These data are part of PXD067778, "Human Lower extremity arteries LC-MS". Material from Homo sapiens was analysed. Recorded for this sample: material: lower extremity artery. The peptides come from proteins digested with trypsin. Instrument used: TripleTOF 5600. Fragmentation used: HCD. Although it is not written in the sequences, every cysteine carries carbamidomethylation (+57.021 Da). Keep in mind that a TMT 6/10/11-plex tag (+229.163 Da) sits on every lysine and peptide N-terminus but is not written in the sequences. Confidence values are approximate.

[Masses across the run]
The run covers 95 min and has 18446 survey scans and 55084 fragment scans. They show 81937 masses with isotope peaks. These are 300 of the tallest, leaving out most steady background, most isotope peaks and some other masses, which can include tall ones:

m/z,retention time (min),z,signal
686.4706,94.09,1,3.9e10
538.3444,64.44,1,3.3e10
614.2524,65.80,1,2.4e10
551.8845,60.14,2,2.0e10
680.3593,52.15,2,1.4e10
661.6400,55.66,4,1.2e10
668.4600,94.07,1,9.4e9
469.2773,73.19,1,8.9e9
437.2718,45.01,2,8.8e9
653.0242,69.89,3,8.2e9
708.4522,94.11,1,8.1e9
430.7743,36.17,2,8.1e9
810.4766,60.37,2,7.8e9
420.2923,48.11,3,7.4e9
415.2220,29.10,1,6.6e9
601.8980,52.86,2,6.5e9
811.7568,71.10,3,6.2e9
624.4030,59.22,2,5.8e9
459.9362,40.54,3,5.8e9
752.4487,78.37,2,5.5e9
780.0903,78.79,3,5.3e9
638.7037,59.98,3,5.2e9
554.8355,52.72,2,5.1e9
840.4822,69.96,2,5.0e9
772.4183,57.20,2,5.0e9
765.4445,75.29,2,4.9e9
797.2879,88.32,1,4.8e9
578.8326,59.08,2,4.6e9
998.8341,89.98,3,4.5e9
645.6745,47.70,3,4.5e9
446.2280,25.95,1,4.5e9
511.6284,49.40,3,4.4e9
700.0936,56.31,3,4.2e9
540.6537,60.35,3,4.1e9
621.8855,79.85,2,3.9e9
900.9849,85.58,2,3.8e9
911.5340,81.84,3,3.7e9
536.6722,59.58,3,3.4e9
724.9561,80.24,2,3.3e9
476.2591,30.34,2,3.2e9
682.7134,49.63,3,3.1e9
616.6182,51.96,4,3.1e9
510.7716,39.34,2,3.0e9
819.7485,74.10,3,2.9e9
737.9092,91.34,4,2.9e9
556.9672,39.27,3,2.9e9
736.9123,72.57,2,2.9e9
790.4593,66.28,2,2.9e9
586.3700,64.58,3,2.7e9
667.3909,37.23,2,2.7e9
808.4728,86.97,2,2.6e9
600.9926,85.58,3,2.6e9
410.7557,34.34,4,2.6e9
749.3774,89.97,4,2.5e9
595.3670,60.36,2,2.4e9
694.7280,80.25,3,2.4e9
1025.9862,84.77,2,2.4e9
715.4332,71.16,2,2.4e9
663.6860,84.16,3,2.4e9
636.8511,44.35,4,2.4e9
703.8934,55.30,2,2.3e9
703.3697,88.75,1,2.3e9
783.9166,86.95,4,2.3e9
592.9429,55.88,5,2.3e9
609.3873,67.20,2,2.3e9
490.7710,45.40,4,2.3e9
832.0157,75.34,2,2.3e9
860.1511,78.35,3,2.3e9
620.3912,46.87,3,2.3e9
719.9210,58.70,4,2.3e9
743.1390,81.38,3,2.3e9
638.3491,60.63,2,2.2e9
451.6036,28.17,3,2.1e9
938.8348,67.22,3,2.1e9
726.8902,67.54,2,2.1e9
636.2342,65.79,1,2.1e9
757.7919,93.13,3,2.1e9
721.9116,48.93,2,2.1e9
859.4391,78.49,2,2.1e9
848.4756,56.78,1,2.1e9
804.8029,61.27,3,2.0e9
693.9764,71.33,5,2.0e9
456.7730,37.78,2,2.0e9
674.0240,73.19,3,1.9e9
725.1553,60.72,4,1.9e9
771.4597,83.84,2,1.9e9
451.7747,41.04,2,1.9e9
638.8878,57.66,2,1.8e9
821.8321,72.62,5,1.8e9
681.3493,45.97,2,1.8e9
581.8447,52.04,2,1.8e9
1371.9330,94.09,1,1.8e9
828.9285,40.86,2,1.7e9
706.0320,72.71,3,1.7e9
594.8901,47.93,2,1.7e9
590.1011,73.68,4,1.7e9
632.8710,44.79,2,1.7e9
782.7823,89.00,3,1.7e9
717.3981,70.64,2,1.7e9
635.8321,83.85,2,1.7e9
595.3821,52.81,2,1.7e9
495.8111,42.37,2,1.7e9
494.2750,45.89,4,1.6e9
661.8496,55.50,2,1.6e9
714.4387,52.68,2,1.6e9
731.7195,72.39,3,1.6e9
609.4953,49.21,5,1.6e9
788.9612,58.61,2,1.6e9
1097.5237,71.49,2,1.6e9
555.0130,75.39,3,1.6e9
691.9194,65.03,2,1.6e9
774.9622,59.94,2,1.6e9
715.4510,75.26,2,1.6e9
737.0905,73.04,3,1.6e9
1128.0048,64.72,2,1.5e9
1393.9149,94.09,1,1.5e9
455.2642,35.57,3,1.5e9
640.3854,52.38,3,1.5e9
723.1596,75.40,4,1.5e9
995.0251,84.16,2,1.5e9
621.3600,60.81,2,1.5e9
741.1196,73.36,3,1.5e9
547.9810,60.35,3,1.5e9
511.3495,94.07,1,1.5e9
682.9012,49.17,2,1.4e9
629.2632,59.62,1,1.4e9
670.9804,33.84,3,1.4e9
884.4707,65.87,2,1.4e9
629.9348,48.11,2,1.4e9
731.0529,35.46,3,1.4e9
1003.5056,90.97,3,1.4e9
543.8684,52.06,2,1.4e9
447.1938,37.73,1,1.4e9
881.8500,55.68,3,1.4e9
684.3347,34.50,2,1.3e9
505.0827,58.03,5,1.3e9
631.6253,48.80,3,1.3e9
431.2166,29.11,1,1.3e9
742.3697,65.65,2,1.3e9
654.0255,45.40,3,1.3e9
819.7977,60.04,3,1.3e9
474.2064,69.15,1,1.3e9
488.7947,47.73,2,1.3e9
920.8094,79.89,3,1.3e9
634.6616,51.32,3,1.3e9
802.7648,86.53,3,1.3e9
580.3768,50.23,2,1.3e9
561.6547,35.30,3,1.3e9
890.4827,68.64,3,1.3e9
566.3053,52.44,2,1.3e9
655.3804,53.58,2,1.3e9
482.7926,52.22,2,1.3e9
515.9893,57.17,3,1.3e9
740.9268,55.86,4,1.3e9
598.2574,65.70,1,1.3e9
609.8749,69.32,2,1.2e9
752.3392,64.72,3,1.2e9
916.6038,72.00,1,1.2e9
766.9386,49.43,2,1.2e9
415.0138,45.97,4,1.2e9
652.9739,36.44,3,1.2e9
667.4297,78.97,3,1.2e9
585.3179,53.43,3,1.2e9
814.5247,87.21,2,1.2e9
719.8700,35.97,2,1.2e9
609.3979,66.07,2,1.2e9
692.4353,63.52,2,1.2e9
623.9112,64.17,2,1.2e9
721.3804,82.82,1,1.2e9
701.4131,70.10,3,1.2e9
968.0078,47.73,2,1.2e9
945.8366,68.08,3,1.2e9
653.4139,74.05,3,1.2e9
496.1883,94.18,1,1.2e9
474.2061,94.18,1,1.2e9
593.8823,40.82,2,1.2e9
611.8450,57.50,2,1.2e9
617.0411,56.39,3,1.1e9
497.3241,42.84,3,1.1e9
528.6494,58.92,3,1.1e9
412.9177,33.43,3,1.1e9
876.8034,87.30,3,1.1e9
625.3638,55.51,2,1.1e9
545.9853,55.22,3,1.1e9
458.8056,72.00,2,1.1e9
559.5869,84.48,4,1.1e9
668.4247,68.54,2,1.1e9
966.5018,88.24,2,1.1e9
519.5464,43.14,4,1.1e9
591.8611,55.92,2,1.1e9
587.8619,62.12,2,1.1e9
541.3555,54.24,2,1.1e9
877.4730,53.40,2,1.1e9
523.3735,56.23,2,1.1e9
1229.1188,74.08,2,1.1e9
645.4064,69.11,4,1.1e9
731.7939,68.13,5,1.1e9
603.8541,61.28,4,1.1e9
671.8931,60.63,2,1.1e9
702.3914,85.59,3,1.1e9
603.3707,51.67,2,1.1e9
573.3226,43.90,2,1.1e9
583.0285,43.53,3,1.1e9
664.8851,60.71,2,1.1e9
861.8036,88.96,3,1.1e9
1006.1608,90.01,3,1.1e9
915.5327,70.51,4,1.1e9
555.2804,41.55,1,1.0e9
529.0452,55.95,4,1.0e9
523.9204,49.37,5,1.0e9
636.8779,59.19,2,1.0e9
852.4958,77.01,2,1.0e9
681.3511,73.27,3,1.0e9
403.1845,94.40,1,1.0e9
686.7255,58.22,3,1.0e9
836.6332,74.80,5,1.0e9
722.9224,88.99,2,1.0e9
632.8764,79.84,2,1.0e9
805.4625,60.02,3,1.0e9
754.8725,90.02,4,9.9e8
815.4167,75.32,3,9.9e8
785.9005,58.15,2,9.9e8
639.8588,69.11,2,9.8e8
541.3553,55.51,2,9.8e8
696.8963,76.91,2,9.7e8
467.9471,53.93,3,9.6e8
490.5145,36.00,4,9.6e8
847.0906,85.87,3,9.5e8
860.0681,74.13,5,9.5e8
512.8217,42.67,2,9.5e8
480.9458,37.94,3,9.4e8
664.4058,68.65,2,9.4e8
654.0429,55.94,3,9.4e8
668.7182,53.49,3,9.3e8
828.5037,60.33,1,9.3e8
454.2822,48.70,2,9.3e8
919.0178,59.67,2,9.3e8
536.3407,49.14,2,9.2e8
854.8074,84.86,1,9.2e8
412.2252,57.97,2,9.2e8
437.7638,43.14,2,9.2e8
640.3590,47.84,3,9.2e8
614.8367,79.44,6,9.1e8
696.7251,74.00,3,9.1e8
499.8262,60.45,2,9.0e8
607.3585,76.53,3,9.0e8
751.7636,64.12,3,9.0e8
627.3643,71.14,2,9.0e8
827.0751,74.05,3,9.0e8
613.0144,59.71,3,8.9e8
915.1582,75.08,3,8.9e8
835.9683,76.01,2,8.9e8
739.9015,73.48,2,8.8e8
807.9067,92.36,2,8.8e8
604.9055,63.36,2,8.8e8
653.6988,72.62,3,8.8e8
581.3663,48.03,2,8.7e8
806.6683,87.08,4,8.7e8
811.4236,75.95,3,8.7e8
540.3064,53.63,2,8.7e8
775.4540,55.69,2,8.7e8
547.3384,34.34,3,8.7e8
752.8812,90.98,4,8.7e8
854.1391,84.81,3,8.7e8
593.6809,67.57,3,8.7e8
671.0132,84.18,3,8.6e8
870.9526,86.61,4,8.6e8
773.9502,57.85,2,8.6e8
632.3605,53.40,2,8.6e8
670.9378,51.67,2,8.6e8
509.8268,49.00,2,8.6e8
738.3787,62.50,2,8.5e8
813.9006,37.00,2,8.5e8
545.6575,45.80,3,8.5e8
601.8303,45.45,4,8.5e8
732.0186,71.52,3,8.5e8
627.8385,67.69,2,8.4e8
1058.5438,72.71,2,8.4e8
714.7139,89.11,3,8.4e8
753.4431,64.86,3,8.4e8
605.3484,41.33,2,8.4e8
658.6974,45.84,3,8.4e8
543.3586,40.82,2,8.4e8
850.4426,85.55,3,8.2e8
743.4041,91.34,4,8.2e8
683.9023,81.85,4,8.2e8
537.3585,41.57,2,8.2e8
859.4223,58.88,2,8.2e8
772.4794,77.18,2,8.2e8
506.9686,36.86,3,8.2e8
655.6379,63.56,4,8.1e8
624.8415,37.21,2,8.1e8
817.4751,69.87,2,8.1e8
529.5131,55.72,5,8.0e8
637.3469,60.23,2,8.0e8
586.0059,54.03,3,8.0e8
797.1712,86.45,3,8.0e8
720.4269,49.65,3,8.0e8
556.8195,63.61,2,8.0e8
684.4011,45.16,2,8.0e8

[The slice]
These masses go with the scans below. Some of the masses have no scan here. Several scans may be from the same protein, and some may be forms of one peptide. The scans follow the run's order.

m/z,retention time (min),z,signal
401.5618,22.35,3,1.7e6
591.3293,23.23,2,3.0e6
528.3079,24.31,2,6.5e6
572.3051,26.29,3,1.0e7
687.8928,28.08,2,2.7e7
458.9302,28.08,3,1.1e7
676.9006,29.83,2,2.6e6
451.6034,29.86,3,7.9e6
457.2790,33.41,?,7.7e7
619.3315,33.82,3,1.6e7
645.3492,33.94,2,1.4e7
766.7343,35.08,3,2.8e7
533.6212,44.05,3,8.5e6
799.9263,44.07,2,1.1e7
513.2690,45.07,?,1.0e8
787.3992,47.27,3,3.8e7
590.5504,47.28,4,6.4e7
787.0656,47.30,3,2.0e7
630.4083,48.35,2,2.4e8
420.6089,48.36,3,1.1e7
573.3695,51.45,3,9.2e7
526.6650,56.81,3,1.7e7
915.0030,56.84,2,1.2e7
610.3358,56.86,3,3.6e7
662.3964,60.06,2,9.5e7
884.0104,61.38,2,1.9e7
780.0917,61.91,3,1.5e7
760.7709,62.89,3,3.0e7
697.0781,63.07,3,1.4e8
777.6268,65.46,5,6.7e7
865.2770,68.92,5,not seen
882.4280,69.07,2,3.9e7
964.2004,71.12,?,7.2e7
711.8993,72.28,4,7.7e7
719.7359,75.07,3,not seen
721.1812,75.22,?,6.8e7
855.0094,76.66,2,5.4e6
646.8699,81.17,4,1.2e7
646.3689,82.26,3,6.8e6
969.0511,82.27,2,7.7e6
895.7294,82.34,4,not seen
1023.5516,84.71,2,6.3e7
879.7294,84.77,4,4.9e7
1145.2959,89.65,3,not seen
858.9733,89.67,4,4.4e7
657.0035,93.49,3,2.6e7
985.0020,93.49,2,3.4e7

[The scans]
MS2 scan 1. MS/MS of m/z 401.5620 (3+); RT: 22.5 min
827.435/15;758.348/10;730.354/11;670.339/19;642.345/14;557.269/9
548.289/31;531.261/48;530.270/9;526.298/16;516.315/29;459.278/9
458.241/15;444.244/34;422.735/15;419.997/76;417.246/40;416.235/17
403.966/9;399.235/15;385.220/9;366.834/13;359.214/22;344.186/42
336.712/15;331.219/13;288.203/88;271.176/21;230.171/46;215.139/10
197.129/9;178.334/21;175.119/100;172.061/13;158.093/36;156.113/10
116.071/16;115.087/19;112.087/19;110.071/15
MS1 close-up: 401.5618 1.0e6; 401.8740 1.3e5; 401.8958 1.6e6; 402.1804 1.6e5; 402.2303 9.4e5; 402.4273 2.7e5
Labelled peaks: y1 = 175.119, y2 = 288.203, b3 = 531.261, intact tag = 230.171, b4^2+ = 344.186, y3 = 417.246, y1-NH3 = 158.093, y4 = 516.315, b1 = 359.214, y2-NH3 = 271.176, imm R-NH3 = 112.087, b4-NH3 = 670.339, b2 = 416.235, y3-H2O = 399.235, b6^2+ = 458.241, y5^2+ = 336.712, y7^2+ = 422.735, y7-NH3 = 827.435, a1 = 331.219, y6-H2O^2+ = 385.220
Plausible peptides:
1. EGDRVEIR, 99%

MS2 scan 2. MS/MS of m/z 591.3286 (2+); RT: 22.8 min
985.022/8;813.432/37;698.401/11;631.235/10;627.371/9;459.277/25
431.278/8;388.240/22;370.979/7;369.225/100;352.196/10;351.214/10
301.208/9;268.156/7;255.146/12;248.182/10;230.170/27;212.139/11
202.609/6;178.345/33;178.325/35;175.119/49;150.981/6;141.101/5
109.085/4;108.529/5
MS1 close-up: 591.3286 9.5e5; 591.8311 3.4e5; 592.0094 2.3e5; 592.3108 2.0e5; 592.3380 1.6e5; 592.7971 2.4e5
Labelled peaks: y3 = 369.225, y1 = 175.119, b7 = 813.432, intact tag = 230.170, b3 = 459.277, b2 = 388.240, y2-NH3 = 255.146, b6 = 698.401, y3-NH3 = 352.196, y3-H2O = 351.214, b5 = 627.371, b1 = 301.208, a3 = 431.278
Plausible peptides:
1. ASAPAADPPR, 99%

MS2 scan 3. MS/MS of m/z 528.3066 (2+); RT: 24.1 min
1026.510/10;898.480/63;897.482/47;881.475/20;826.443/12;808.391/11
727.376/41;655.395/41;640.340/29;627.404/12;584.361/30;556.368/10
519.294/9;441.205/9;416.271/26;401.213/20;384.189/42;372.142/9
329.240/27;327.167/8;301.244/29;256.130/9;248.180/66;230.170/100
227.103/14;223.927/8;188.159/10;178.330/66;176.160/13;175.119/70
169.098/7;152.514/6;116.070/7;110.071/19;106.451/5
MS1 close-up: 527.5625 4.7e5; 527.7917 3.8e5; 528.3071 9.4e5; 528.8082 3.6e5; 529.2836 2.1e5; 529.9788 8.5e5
Labelled peaks: intact tag = 230.170, y1 = 175.119, y3-NH3 = 384.189, b5 = 655.395, y7 = 727.376, b4 = 584.361, a1 = 301.244, y6 = 640.340, b1 = 329.240, b2 = 416.271, y3 = 401.213, int PE = 227.103, a5 = 627.404, a4 = 556.368, int SPA = 256.130, precursor-H2O^2+ = 519.294, int SPAA = 327.167, int PA = 169.098
Plausible peptides:
1. VSPAAPER, 99%

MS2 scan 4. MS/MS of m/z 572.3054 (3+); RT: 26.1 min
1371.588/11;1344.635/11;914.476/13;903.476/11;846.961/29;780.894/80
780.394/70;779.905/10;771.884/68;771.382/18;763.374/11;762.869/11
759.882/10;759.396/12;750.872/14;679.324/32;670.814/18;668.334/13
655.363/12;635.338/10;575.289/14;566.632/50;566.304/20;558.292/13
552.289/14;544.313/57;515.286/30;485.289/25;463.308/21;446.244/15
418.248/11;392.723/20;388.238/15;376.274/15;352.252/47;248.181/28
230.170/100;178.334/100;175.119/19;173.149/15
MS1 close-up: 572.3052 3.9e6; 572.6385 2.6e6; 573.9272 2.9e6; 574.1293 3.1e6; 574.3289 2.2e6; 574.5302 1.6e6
Labelled peaks: intact tag = 230.170, precursor-NH3^3+ = 566.632, y2 = 463.308, y5^2+ = 392.723, precursor-H2O^3+ = 566.304, b2 = 446.244, y1 = 376.274, b3 = 575.289, y4-NH3 = 668.334, a2 = 418.248, y9^2+ = 635.338
Plausible peptides:
1. SEERAEVAESK + a sodium ion in place of a proton (+21.982 Da) (site open), 40%
2. something else, 60%

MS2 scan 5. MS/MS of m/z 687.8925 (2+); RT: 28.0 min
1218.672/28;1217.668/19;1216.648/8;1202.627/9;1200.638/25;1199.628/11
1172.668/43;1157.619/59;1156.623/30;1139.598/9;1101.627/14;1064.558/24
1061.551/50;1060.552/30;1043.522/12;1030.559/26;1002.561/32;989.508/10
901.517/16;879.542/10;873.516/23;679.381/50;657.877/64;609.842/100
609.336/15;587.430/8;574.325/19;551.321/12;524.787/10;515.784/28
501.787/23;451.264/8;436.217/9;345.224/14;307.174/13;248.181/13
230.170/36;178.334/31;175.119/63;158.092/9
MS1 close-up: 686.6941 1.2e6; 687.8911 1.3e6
Labelled peaks: y1 = 175.119, precursor-NH3^2+ = 679.381, intact tag = 230.170, a4 = 1002.561, b4^2+ = 515.784, b4 = 1030.559, a3 = 873.516, b3 = 901.517, y3 = 345.224, y1-NH3 = 158.092, b1 = 587.430
Plausible peptides:
1. KYEEVAR and a sodium ion in place of a proton (+21.982 Da), position not fixed by the fragments, 90%

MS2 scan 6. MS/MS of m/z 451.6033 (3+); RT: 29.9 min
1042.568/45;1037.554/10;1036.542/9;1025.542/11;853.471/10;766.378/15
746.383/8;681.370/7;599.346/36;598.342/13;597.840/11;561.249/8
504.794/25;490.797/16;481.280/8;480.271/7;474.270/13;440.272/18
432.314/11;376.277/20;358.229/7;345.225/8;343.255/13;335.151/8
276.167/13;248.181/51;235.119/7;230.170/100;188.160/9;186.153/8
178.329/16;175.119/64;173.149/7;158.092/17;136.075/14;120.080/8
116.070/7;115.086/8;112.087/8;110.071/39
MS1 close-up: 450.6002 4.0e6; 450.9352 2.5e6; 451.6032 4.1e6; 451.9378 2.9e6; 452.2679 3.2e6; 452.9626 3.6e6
Relative to scan 5, the neutral mass is about 21.98 Da lighter. Recurring here: that scan's y1 and y3. Shifted by that mass, divided by the ion's charge: that scan's b4^2+ to 504.794.
Labelled peaks: intact tag = 230.170, y1 = 175.119, b4^2+ = 504.794, b3^2+ = 440.272, y1-NH3 = 158.092, y6 = 766.378, imm Y = 136.075, y4 = 474.270, imm R-NH3 = 112.087, y3 = 345.225
Plausible peptides:
1. KYEEVAR, 98%

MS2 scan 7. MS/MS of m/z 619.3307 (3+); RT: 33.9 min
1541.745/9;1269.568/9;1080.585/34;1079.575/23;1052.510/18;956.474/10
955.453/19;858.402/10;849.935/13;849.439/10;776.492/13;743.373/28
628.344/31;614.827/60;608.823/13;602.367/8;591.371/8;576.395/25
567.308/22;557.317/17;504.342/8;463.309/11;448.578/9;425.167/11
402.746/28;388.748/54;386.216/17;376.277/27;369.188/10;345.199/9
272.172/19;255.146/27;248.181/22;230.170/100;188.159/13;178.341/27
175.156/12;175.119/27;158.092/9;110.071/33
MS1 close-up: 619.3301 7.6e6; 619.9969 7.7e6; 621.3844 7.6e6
Labelled peaks: intact tag = 230.170, b7^2+ = 614.827, y5 = 628.344, b3^2+ = 402.746, y6 = 743.373, y1 = 175.119, y2-NH3 = 255.146, y2 = 272.172, y8 = 955.453, y9 = 1052.510, b6^2+ = 557.317, y3 = 386.216, a3 = 776.492, int PPDD = 425.167, y3-NH3 = 369.188, y7 = 858.402, y1-NH3 = 158.092, y11 = 1269.568
Plausible peptides:
1. KGCPPDDIENPR, 99%

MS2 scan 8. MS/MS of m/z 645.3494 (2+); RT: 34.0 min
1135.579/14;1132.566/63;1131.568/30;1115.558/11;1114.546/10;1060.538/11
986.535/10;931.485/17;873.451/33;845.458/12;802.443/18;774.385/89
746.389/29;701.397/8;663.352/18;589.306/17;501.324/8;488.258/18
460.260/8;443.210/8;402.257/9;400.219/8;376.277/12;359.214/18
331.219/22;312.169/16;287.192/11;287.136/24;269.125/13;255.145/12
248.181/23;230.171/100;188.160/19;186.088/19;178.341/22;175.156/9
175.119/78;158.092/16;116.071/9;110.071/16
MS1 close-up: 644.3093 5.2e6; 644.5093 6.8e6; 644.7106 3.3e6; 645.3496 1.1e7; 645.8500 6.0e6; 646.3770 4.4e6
Labelled peaks: intact tag = 230.171, b5 = 774.385, y1 = 175.119, b6 = 873.451, a5 = 746.389, y2-NH3 = 287.136, a1 = 331.219, int GQ = 186.088, b1 = 359.214, y7 = 802.443, b2 = 488.258, b3 = 589.306, y8 = 931.485, y1-NH3 = 158.092, a6 = 845.458, b7 = 986.535, y3-NH3 = 400.219, a2 = 460.260, y6 = 701.397
Plausible peptides:
1. EETGQVLER, 99%

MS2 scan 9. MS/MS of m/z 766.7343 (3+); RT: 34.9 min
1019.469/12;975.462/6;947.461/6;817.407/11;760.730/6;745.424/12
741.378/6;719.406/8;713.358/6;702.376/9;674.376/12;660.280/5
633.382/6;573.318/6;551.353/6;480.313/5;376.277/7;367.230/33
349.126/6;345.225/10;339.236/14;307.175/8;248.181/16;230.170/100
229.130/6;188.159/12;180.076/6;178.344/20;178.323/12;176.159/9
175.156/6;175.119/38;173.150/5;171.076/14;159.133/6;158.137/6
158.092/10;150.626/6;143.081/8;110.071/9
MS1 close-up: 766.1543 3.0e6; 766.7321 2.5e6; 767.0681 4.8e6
Labelled peaks: intact tag = 230.170, y1 = 175.119, b1 = 367.230, a1 = 339.236, b7 = 1019.469, b5 = 817.407, y1-NH3 = 158.092, y3 = 345.225, imm H = 110.071, b4 = 702.376, precursor-H2O^3+ = 760.730, b3 = 551.353, y2-NH3 = 229.130, b2 = 480.313
Plausible peptides:
1. HIAEDSDRKYEEVAR + a sodium ion in place of a proton (+21.982 Da) (site open), 90%

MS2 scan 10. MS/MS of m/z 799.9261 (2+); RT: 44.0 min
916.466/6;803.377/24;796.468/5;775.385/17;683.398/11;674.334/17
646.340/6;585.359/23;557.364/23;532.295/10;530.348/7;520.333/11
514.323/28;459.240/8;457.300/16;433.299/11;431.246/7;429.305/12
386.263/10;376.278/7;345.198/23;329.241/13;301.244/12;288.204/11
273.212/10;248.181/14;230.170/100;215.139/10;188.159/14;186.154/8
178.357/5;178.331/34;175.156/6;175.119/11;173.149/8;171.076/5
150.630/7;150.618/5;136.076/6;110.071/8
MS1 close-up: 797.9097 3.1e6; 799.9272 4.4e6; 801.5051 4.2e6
Labelled peaks: intact tag = 230.170, b5 = 803.377, b1 = 345.198, b4 = 674.334, a5 = 775.385, y2 = 433.299, y3 = 520.333, y4 = 683.398, a3 = 532.295, b2 = 459.240, a2 = 431.246, y1 = 376.278, a4 = 646.340, b6 = 916.466, imm Y = 136.076
Plausible peptides:
1. DNTNEIYSGK, 99%

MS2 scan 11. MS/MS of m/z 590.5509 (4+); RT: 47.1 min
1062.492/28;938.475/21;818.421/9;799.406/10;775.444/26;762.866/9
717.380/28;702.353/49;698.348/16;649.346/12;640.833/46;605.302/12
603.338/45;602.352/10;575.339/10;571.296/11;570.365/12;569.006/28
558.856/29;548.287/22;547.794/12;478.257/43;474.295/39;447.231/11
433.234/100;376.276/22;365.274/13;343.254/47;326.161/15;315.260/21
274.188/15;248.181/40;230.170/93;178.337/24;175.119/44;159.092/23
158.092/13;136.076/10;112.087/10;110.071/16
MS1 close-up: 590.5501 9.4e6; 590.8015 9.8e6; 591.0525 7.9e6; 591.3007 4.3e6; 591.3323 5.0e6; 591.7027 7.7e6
Labelled peaks: y11^3+ = 433.234, intact tag = 230.170, y7 = 702.353, b1 = 343.254, y11-NH3^2+ = 640.833, b3 = 603.338, y1 = 175.119, y9^2+ = 478.257, b2 = 474.295, b4 = 717.380, b7 = 1062.492, imm W = 159.092, y9-NH3 = 938.475, a1 = 315.260, y12-NH3^2+ = 698.348, y1-NH3 = 158.092, y11^2+ = 649.346, y6 = 605.302, y10-NH3^2+ = 547.794, y4 = 447.231, a3 = 575.339, imm R-NH3 = 112.087, y13-NH3^2+ = 762.866, b5 = 818.421
Plausible peptides:
1. LMENTEDWRPRPGTGQSR, 99%

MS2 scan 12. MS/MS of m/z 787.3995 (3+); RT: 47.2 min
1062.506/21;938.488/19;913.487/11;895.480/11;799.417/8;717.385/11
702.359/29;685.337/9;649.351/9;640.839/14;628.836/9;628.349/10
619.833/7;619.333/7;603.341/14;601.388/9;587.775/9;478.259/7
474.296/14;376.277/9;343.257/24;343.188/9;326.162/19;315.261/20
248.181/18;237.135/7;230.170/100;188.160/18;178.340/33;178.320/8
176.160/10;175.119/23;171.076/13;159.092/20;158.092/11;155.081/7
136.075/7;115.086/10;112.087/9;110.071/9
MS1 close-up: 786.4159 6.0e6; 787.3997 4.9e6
Labelled peaks: intact tag = 230.170, y7 = 702.359, b1 = 343.257, y1 = 175.119, b7 = 1062.506, a1 = 315.261, imm W = 159.092, y9-NH3 = 938.488, b2 = 474.296, y11-NH3^2+ = 640.839, b3 = 603.341, y1-NH3 = 158.092, b4 = 717.385, y11^2+ = 649.351, int WR = 343.188, imm R-NH3 = 112.087, y7-NH3 = 685.337, y9^2+ = 478.259, int PG = 155.081
Plausible peptides:
1. LMENTEDWRPRPGTGQSR selected as M+1, 90%

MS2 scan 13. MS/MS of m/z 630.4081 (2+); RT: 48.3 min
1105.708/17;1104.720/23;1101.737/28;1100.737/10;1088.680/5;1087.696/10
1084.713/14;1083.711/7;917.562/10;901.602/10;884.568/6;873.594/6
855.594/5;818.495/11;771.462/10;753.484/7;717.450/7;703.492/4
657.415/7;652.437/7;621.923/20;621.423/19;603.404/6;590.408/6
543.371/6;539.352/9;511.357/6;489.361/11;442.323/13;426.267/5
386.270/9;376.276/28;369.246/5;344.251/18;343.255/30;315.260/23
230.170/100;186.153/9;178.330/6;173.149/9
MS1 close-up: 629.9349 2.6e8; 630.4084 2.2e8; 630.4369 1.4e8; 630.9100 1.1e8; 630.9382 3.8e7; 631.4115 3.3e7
Labelled peaks: intact tag = 230.170, b1 = 343.255, y1 = 376.276, a1 = 315.260, b2 = 442.323, y2 = 489.361, y5 = 818.495, y6 = 917.562, b5 = 771.462, y4 = 717.450, b4 = 657.415, y3 = 603.404, b3 = 543.371
Plausible peptides:
1. IVTNNLK, 99%

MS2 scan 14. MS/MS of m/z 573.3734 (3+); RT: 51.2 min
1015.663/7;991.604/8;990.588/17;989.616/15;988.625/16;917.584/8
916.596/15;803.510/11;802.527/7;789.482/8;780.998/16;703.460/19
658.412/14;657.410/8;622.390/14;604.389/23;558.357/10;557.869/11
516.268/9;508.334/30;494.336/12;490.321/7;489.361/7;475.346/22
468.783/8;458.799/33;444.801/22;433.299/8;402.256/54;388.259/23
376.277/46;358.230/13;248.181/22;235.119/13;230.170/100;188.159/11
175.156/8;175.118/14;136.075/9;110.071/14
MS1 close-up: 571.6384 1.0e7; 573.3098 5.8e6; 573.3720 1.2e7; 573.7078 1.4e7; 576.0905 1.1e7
Labelled peaks: intact tag = 230.170, b3^2+ = 402.256, y1 = 376.277, b4^2+ = 458.799, b5^2+ = 508.334, y3 = 604.389, y2 = 475.346, y4 = 703.460, b4 = 916.596, b7^2+ = 622.390, b6^2+ = 557.869, b3 = 803.510, b5 = 1015.663, y5 = 802.527
Plausible peptides:
1. KSELVVEVK, 99%

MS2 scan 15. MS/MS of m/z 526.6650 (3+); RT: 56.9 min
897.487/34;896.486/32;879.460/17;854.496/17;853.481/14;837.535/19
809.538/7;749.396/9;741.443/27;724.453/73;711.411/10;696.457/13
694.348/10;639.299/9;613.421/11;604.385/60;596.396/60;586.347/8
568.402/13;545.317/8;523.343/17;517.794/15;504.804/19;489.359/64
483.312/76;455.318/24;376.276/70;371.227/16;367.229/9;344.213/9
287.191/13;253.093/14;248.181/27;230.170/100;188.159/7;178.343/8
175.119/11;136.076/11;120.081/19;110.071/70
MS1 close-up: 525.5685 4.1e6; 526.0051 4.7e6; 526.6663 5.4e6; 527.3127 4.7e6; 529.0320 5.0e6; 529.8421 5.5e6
Labelled peaks: intact tag = 230.170, b3 = 483.312, b5 = 724.453, imm H = 110.071, y1 = 376.276, y2 = 489.359, y3 = 604.385, b4 = 596.396, y4 = 741.443, a3 = 455.318, b6 = 837.535, y4^2+ = 371.227, int HD = 253.093, b1 = 287.191, a4 = 568.402, a5 = 696.457, b8^2+ = 545.317, a6 = 809.538
Plausible peptides:
1. GPVLQLHDLK, 99%

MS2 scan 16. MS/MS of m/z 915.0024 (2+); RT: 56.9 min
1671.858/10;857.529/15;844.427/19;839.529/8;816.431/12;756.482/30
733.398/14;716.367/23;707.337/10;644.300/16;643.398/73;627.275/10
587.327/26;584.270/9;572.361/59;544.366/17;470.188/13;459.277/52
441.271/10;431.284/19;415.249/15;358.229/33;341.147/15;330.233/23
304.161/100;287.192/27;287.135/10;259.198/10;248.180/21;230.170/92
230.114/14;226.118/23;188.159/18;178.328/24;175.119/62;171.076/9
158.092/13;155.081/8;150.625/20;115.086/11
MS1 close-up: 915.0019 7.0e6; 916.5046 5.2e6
Labelled peaks: y2 = 304.161, intact tag = 230.170, b5 = 643.398, y1 = 175.119, b4 = 572.361, b3 = 459.277, b2 = 358.229, b6 = 756.482, b1 = 287.192, int PQ = 226.118, a2 = 330.233, a3 = 431.284, a4 = 544.366, y5 = 644.300, int PQD = 341.147, b7 = 857.529, int TQ = 230.114, y1-NH3 = 158.092, int PQDE = 470.188, y5-NH3 = 627.275, y2-NH3 = 287.135, a1 = 259.198
Plausible peptides:
1. GATLALTQVTPQDER, 99%

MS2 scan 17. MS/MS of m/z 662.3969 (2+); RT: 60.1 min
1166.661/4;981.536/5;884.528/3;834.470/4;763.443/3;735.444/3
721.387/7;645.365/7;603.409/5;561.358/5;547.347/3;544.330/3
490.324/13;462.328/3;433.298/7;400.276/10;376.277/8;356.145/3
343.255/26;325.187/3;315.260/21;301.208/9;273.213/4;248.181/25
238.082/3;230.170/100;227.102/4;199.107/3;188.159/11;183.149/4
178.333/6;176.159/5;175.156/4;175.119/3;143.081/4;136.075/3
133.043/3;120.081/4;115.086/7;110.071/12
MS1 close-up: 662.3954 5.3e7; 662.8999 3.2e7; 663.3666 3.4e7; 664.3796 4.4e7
Labelled peaks: intact tag = 230.170, b1 = 343.255, a1 = 315.260, b2 = 490.324, y1 = 376.277, y4 = 721.387, y2 = 433.298, y6 = 981.536, b3 = 603.409, y3 = 561.358, imm F = 120.081, y5 = 834.470, b4 = 763.443, a2 = 462.328, y3-NH3 = 544.330, a4 = 735.444, imm C(cam) = 133.043
Plausible peptides:
1. IFLCQGK, 99%

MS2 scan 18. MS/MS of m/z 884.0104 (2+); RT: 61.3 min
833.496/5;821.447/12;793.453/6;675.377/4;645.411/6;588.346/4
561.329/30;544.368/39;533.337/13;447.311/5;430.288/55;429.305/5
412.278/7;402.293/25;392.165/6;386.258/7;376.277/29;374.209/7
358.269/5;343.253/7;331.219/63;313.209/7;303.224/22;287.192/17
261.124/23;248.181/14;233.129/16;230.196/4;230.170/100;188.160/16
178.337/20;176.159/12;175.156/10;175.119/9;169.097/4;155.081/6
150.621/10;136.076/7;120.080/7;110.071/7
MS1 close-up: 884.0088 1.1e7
Labelled peaks: intact tag = 230.170, b1 = 331.219, b2 = 430.288, y3 = 544.368, b3 = 561.329, y1 = 376.277, a2 = 402.293, int PY = 261.124, a1 = 303.224, int PY-CO = 233.129, a3 = 533.337, b5 = 821.447, int PYI = 374.209, imm Y = 136.076, b2-H2O = 412.278, y4 = 645.411, int MPY = 392.165, a5 = 793.453, y6 = 833.496, y2-H2O = 429.305, y1-H2O = 358.269, y2 = 447.311, int PA = 169.097
Plausible peptides:
1. TVMPYISTTPAK, 99%

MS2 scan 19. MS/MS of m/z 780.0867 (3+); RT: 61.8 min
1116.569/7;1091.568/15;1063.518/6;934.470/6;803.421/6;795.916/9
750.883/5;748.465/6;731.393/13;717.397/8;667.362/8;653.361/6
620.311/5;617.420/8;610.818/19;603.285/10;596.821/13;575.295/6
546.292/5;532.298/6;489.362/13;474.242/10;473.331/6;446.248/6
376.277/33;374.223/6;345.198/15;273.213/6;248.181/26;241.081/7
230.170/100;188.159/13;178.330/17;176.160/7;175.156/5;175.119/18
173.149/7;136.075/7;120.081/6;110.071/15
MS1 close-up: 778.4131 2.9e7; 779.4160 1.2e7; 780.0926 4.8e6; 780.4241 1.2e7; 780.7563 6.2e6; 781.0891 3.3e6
Labelled peaks: intact tag = 230.170, y1 = 376.277, b6^2+ = 610.818, b5 = 1091.568, b1 = 345.198, y2 = 489.362, b8^2+ = 731.393, b2 = 474.242, b3 = 603.285, b9^2+ = 795.916, y3 = 617.420, b7^2+ = 667.362, y4 = 748.465, a2 = 446.248, a3 = 575.295, b5^2+ = 546.292
Plausible peptides:
1. DEEKMELQEMQLK, 45%
2. DEEKMEIQEMQLK, 45%
The I/L forms fit the peaks equally well.

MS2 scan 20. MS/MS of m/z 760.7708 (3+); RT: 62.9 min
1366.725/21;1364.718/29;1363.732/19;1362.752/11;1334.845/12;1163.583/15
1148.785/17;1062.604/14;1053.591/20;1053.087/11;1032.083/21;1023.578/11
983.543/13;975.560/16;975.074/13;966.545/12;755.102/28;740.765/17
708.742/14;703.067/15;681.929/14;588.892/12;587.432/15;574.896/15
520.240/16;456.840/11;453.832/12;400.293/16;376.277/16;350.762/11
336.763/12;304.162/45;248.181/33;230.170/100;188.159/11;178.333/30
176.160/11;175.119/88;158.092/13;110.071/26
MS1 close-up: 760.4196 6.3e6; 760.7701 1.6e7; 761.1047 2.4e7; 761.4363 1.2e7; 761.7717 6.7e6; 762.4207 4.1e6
Labelled peaks: intact tag = 230.170, y1 = 175.119, y2 = 304.162, precursor-NH3^3+ = 755.102, b14^2+ = 1053.591, b3^2+ = 400.293, y4 = 520.240, b1 = 587.432, b8^2+ = 681.929, y1-NH3 = 158.092, b6^2+ = 588.892, b2^2+ = 350.762, b4^2+ = 456.840
Plausible peptides:
1. KLVILEGELERSEER and a sodium ion in place of a proton (+21.982 Da), position not fixed by the fragments, 90%

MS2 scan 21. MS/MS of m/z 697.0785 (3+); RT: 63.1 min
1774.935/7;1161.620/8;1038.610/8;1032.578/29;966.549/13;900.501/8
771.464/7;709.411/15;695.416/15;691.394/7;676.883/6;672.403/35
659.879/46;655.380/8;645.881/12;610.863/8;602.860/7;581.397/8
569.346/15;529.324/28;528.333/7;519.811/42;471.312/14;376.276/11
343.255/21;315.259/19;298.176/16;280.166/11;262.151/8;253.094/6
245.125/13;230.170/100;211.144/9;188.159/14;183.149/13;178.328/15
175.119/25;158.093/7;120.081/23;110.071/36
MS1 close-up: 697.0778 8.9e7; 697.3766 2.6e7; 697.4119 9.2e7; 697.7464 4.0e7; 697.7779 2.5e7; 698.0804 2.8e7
Labelled peaks: intact tag = 230.170, b8^2+ = 659.879, y6 = 672.403, y9 = 1032.578, b6^2+ = 529.324, y1 = 175.119, imm F = 120.081, b1 = 343.255, a1 = 315.259, int PLS = 298.176, b9^2+ = 709.411, b2 = 471.312, int PL-CO = 183.149, y2-NH3 = 245.125, int PLS-H2O = 280.166, int PL = 211.144, y6-NH3 = 655.380, y2 = 262.151, b3 = 528.333, b7^2+ = 602.860, y1-NH3 = 158.093, y7 = 771.464
Plausible peptides:
1. LQGGKDFNVPLSISR, 99%

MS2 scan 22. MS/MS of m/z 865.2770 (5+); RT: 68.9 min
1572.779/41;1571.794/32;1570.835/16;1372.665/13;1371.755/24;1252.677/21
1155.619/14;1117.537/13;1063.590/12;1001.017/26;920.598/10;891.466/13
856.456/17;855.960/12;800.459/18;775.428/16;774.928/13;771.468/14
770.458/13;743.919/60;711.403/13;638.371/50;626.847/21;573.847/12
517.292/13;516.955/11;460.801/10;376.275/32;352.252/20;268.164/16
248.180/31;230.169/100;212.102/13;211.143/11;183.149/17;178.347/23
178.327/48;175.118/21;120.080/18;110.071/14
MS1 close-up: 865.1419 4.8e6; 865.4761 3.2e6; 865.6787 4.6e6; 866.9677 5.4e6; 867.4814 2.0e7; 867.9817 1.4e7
Labelled peaks: intact tag = 230.169, b9^2+ = 743.919, b7^2+ = 638.371, y16^2+ = 1001.017, y1 = 175.118, b10^2+ = 800.459, int PLG = 268.164, y10 = 1117.537, b6^2+ = 573.847, b4 = 920.598, b4^2+ = 460.801
Plausible peptides:
1. VYKAPEEPNIQVNPLGIPVNSKEPEEVATCVGR selected as M+1, 85%
2. something else, 15%

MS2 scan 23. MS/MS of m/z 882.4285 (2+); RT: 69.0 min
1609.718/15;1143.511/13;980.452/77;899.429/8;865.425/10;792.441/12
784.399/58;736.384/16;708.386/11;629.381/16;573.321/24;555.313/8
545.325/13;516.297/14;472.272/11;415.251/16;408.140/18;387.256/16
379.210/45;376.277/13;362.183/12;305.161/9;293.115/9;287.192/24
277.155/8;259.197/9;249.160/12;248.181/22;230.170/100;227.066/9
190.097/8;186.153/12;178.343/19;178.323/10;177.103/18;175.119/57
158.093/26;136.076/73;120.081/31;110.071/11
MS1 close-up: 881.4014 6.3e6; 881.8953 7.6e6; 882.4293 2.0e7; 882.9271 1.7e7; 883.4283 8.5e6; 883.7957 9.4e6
Labelled peaks: intact tag = 230.170, b7 = 980.452, imm Y = 136.076, y6 = 784.399, y1 = 175.119, y3 = 379.210, imm F = 120.081, y1-NH3 = 158.093, b4 = 573.321, b1 = 287.192, int YED = 408.140, a2 = 387.256, b2 = 415.251, b5 = 736.384, b8 = 1143.511, a4 = 545.325, int YL-CO = 249.160, y3-NH3 = 362.183, b3 = 472.272, a5 = 708.386, b6 = 865.425, y2-NH3 = 305.161, a1 = 259.197, int YE = 293.115, y7 = 899.429, int YL = 277.155, b4-H2O = 555.313
Plausible peptides:
1. GQGTYEDYLEGFR, 99%

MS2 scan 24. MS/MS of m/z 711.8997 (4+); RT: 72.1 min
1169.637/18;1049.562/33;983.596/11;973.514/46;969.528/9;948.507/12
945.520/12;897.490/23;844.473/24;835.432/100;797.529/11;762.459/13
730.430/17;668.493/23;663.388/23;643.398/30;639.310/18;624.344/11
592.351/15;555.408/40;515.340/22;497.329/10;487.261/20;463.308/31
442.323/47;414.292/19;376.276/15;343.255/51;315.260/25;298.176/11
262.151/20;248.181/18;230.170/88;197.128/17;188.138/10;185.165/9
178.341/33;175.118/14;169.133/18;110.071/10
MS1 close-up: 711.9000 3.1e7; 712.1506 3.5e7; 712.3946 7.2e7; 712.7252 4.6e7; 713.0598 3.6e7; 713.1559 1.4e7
Labelled peaks: intact tag = 230.170, b1 = 343.255, b2 = 442.323, b3 = 555.408, y2 = 463.308, a1 = 315.260, y4 = 663.388, b4 = 668.493, y3 = 592.351, y1 = 376.276, y5 = 762.459, b5 = 797.529, y9^2+ = 624.344, b7 = 983.596
Plausible peptides:
1. LVILEGELERSEERAEVAESK, 99%
Likely co-fragmented peptide: LATQSNEITIPVTFESR, 3+, precursor 712.39. Ions: y1 = 175.118, y2 = 262.151, b2 = 414.292, b3 = 515.340, y5 = 639.310, b4 = 643.398, b5 = 730.430, y7 = 835.432, b6 = 844.473, b7 = 973.514, y9 = 1049.562

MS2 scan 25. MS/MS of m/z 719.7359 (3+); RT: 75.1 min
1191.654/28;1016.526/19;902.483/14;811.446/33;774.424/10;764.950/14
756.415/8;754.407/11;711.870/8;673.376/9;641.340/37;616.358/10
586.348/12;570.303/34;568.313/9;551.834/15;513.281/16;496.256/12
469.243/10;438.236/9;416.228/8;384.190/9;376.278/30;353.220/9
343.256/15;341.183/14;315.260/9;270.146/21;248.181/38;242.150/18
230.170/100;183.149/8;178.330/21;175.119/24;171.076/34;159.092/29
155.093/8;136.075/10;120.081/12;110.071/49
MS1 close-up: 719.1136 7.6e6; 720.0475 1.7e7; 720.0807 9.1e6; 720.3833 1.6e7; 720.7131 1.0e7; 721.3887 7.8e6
Labelled peaks: nothing assigned
Plausible peptides: no peptide assigned

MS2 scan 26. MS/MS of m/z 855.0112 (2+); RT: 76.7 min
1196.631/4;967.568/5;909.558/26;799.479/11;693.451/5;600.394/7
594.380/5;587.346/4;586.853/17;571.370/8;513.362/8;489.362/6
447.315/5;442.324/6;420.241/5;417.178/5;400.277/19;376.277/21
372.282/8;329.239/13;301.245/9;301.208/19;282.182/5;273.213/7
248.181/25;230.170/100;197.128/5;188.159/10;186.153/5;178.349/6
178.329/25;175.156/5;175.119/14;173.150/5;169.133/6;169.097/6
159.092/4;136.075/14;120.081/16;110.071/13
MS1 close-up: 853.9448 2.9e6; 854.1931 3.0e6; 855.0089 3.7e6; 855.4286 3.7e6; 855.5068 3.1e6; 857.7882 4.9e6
Labelled peaks: intact tag = 230.170, y1 = 376.277, b1 = 301.208, b2 = 400.277, imm F = 120.081, b3 = 513.362, a2 = 372.282, b4 = 600.394, a1 = 273.213, int PGFD = 417.178, y3 = 594.380, y2 = 447.315, y4 = 693.451
Plausible peptides:
1. AVISPGFDVFAK, 90%

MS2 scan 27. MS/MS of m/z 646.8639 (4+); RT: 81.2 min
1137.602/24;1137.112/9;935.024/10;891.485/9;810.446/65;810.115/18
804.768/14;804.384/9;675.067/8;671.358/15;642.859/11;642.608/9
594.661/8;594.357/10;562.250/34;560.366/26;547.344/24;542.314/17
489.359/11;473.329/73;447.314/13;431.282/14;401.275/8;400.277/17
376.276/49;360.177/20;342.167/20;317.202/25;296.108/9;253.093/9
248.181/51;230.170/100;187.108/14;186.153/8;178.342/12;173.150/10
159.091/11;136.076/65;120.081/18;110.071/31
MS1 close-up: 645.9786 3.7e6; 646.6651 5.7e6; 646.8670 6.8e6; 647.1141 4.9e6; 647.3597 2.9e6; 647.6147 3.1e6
Labelled peaks: nothing assigned
Plausible peptides: unassigned

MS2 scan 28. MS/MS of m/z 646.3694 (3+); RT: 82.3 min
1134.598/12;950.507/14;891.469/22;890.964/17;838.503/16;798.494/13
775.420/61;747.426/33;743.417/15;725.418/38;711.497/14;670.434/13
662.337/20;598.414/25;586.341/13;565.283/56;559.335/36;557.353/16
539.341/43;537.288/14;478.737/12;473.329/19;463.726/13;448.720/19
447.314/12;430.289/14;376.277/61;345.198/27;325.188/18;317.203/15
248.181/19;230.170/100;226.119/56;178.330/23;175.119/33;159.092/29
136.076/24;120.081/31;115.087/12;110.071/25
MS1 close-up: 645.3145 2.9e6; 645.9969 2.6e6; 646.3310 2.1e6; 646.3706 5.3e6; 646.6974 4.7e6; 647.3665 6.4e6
Labelled peaks: intact tag = 230.170, b5 = 775.420, y1 = 376.277, b3 = 565.283, y2 = 539.341, y3 = 725.418, a5 = 747.426, imm W = 159.092, b1 = 345.198, imm Y = 136.076, b4 = 662.337, int PQV = 325.188, y4 = 838.503, a1 = 317.203, a3 = 537.288
Plausible peptides:
1. N[Deamidated]GYPIPQVIWYK, 99%

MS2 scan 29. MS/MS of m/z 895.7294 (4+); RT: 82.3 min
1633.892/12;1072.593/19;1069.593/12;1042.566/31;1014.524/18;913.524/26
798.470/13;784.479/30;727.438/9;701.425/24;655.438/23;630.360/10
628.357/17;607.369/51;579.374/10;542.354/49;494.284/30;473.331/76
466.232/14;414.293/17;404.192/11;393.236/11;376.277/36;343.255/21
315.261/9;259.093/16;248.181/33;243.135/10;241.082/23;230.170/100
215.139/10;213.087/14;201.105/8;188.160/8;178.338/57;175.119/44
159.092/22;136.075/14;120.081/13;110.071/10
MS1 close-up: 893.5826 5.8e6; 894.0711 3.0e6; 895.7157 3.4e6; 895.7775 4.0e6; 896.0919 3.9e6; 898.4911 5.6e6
Labelled peaks: intact tag = 230.170, y1 = 376.277, y6-H2O = 913.524, imm W = 159.092, b5 = 628.357, b7 = 798.470, b10 = 1069.593, imm H = 110.071, b6 = 727.438
Plausible peptides:
1. AAQAGVAVGDWVLSIDGENAGSLTHIEAQNK, 60%
2. something else, 40%

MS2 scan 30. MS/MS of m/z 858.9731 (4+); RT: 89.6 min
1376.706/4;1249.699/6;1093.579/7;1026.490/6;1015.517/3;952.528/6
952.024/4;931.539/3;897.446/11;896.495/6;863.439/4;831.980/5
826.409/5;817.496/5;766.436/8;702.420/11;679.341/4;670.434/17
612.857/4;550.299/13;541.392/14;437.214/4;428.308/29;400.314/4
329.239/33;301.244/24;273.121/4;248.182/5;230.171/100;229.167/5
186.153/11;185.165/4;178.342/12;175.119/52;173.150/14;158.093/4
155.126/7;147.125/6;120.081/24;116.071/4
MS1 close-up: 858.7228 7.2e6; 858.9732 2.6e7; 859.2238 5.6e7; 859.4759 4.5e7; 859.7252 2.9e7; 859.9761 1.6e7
Labelled peaks: intact tag = 230.171, y1 = 175.119, b1 = 329.239, b2 = 428.308, imm F = 120.081, a1 = 301.244, b4 = 670.434, b3 = 541.392, y4 = 550.299, b8^2+ = 702.420, y7 = 897.446, y8 = 1026.490, b12^2+ isotope = 952.528, b5 = 817.496, y6 = 826.409, y1-NH3 = 158.093, y2-NH3 = 273.121, a2 = 400.314, y5 = 679.341, y3 = 437.214, b12^2+ = 952.024, y14^2+ = 1015.517, b6 = 931.539
Plausible peptides:
1. VVIEFNKDQLEEFKEAFELFDR, 99%

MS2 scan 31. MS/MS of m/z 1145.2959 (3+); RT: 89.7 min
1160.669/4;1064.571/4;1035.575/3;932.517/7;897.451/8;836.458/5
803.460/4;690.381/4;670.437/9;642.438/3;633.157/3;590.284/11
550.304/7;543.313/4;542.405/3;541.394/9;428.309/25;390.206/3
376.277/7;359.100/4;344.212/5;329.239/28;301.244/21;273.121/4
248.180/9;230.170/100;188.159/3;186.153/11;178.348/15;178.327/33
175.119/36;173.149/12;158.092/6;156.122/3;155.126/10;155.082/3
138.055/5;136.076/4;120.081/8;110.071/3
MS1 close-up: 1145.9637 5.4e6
Labelled peaks: intact tag = 230.170, y1 = 175.119, b1 = 329.239, b2 = 428.309, a1 = 301.244, b3 = 541.394, b4 = 670.437, imm F = 120.081, y7 = 897.451, y4 = 550.304, y1-NH3 = 158.092, y2-NH3 = 273.121, a4 = 642.438, int IEF = 390.206
Plausible peptides:
1. VVIEFNKDQLEEFKEAFELFDR selected as M+1, 85%
2. something else, 15%

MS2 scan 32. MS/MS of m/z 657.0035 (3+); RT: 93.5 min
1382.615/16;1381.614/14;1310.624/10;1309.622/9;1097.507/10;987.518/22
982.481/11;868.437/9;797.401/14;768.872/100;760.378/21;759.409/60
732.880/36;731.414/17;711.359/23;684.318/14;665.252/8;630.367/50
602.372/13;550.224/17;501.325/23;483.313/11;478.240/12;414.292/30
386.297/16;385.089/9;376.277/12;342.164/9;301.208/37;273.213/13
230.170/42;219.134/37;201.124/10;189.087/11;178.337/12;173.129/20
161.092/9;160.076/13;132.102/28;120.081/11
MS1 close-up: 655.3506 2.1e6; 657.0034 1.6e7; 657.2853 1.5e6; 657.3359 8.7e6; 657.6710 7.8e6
Labelled peaks: b5 = 759.409, b4 = 630.367, intact tag = 230.170, y2 = 219.134, b1 = 301.208, b2 = 414.292, y1 = 132.102, b3 = 501.325, b7 = 987.518, a5 = 731.414, a2 = 386.297, y7 = 797.401, y6 = 684.318, a4 = 602.372, a1 = 273.213, b3-H2O = 483.313, int TS = 189.087, y9 = 982.481, y2-H2O = 201.124, y10 = 1097.507, int TS-CO = 161.092, y8 = 868.437
Plausible peptides:
1. AISEELDNALNDITSL plus a sodium ion in place of a proton (+21.982 Da), site not determined, 90%

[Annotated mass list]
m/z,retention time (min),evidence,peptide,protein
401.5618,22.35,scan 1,EGDRVEIR,MCAM
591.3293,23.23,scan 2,ASAPAADPPR,PDLIM7
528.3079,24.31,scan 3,VSPAAPER,MCAM
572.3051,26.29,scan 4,SEERAEVAESK + a sodium ion in place of a proton (+21.982 Da) (site open) (only a guess),"TPM2, if the peptide is right"
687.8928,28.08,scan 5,"KYEEVAR, carrying a sodium ion in place of a proton (+21.982 Da) at an undetermined site",TPM2 (or a close relative)
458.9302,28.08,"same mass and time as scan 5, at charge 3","KYEEVAR, carrying a sodium ion in place of a proton (+21.982 Da) at an undetermined site",TPM2 (or a close relative)
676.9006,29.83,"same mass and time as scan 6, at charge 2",KYEEVAR,TPM2 (or a close relative)
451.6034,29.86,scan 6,KYEEVAR,TPM2 (or a close relative)
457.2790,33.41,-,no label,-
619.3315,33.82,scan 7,KGCPPDDIENPR,ITGB1
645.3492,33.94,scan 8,EETGQVLER,MCAM
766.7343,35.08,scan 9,"HIAEDSDRKYEEVAR plus a sodium ion in place of a proton (+21.982 Da), site not determined",TPM2
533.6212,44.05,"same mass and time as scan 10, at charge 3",DNTNEIYSGK,ITGB1
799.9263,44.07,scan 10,DNTNEIYSGK,ITGB1
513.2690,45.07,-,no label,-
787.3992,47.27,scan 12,LMENTEDWRPRPGTGQSR selected as M+1,PDLIM7
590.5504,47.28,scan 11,LMENTEDWRPRPGTGQSR,PDLIM7
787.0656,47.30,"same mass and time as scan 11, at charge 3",LMENTEDWRPRPGTGQSR,PDLIM7
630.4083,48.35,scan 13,IVTNNLK,TPM2
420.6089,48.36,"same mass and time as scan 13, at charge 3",IVTNNLK,TPM2
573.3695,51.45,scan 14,KSELVVEVK,MCAM
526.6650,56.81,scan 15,GPVLQLHDLK,MCAM
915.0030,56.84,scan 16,GATLALTQVTPQDER,MCAM
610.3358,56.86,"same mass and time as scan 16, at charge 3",GATLALTQVTPQDER,MCAM
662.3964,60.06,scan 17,IFLCQGK,MCAM
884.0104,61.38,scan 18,TVMPYISTTPAK,ITGB1
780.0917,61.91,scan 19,DEEKMELQEMQLK (I or L uncertain),TPM2 (or a close relative)
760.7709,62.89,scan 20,KLVILEGELERSEER with a sodium ion in place of a proton (+21.982 Da); the site is not settled,TPM2
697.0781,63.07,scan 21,LQGGKDFNVPLSISR,PDLIM7
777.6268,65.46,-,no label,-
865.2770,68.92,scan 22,VYKAPEEPNIQVNPLGIPVNSKEPEEVATCVGR selected as M+1,MCAM
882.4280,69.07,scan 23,GQGTYEDYLEGFR,MYL6B
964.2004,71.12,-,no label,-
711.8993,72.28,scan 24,LVILEGELERSEERAEVAESK,TPM2
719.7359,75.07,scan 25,no label,-
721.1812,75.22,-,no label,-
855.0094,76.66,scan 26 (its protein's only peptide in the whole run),AVISPGFDVFAK,C2 (rests on one peptide)
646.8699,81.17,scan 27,no label,-
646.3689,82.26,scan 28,N[Deamidated]GYPIPQVIWYK,MCAM
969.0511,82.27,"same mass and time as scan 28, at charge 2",N[Deamidated]GYPIPQVIWYK,MCAM
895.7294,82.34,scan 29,AAQAGVAVGDWVLSIDGENAGSLTHIEAQNK (uncertain),"PDLIM7, if the peptide is right"
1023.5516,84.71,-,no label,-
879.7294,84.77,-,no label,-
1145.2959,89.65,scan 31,VVIEFNKDQLEEFKEAFELFDR selected as M+1,MYL6B
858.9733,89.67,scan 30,VVIEFNKDQLEEFKEAFELFDR,MYL6B
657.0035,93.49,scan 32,AISEELDNALNDITSL + a sodium ion in place of a proton (+21.982 Da) (site open),TPM2
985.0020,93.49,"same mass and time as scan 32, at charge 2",AISEELDNALNDITSL + a sodium ion in place of a proton (+21.982 Da) (site open),TPM2

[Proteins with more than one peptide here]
- Scans 1, 3, 8, 14, 15, 16, 17, 22 and 28: 9 peptides of Cell surface glycoprotein MUC18 (MCAM, P43121). These scans cover residues 98-119, 132-176, 264-271, 348-355, 380-398 and 605-613 of its 646 residues.
- Scans 2, 11, 12 and 21: 3 peptides of PDZ and LIM domain protein 7 (PDLIM7, Q9NR12). These scans cover residues 18-32, 94-103 and 148-165 of its 457 residues. Scan 29 may belong here too.
- Scans 5, 6, 9, 13, 19, 20, 24 and 32: 7 peptides of Tropomyosin beta chain (TPM2, P07951). These scans cover residues 137-149, 153-189, 199-205 and 269-284 of its 284 residues. 2 of the peptides could also come from a close relative. Scan 4 may belong here too.
- Scans 7, 10 and 18: 3 peptides of Integrin beta-1 (ITGB1, P05556). These scans cover residues 73-84, 191-202 and 542-551 of its 798 residues.
- Scans 23, 30 and 31: 2 peptides of Myosin light chain 6B (MYL6B, P14649). These scans cover residues 57-78 and 139-151 of its 208 residues.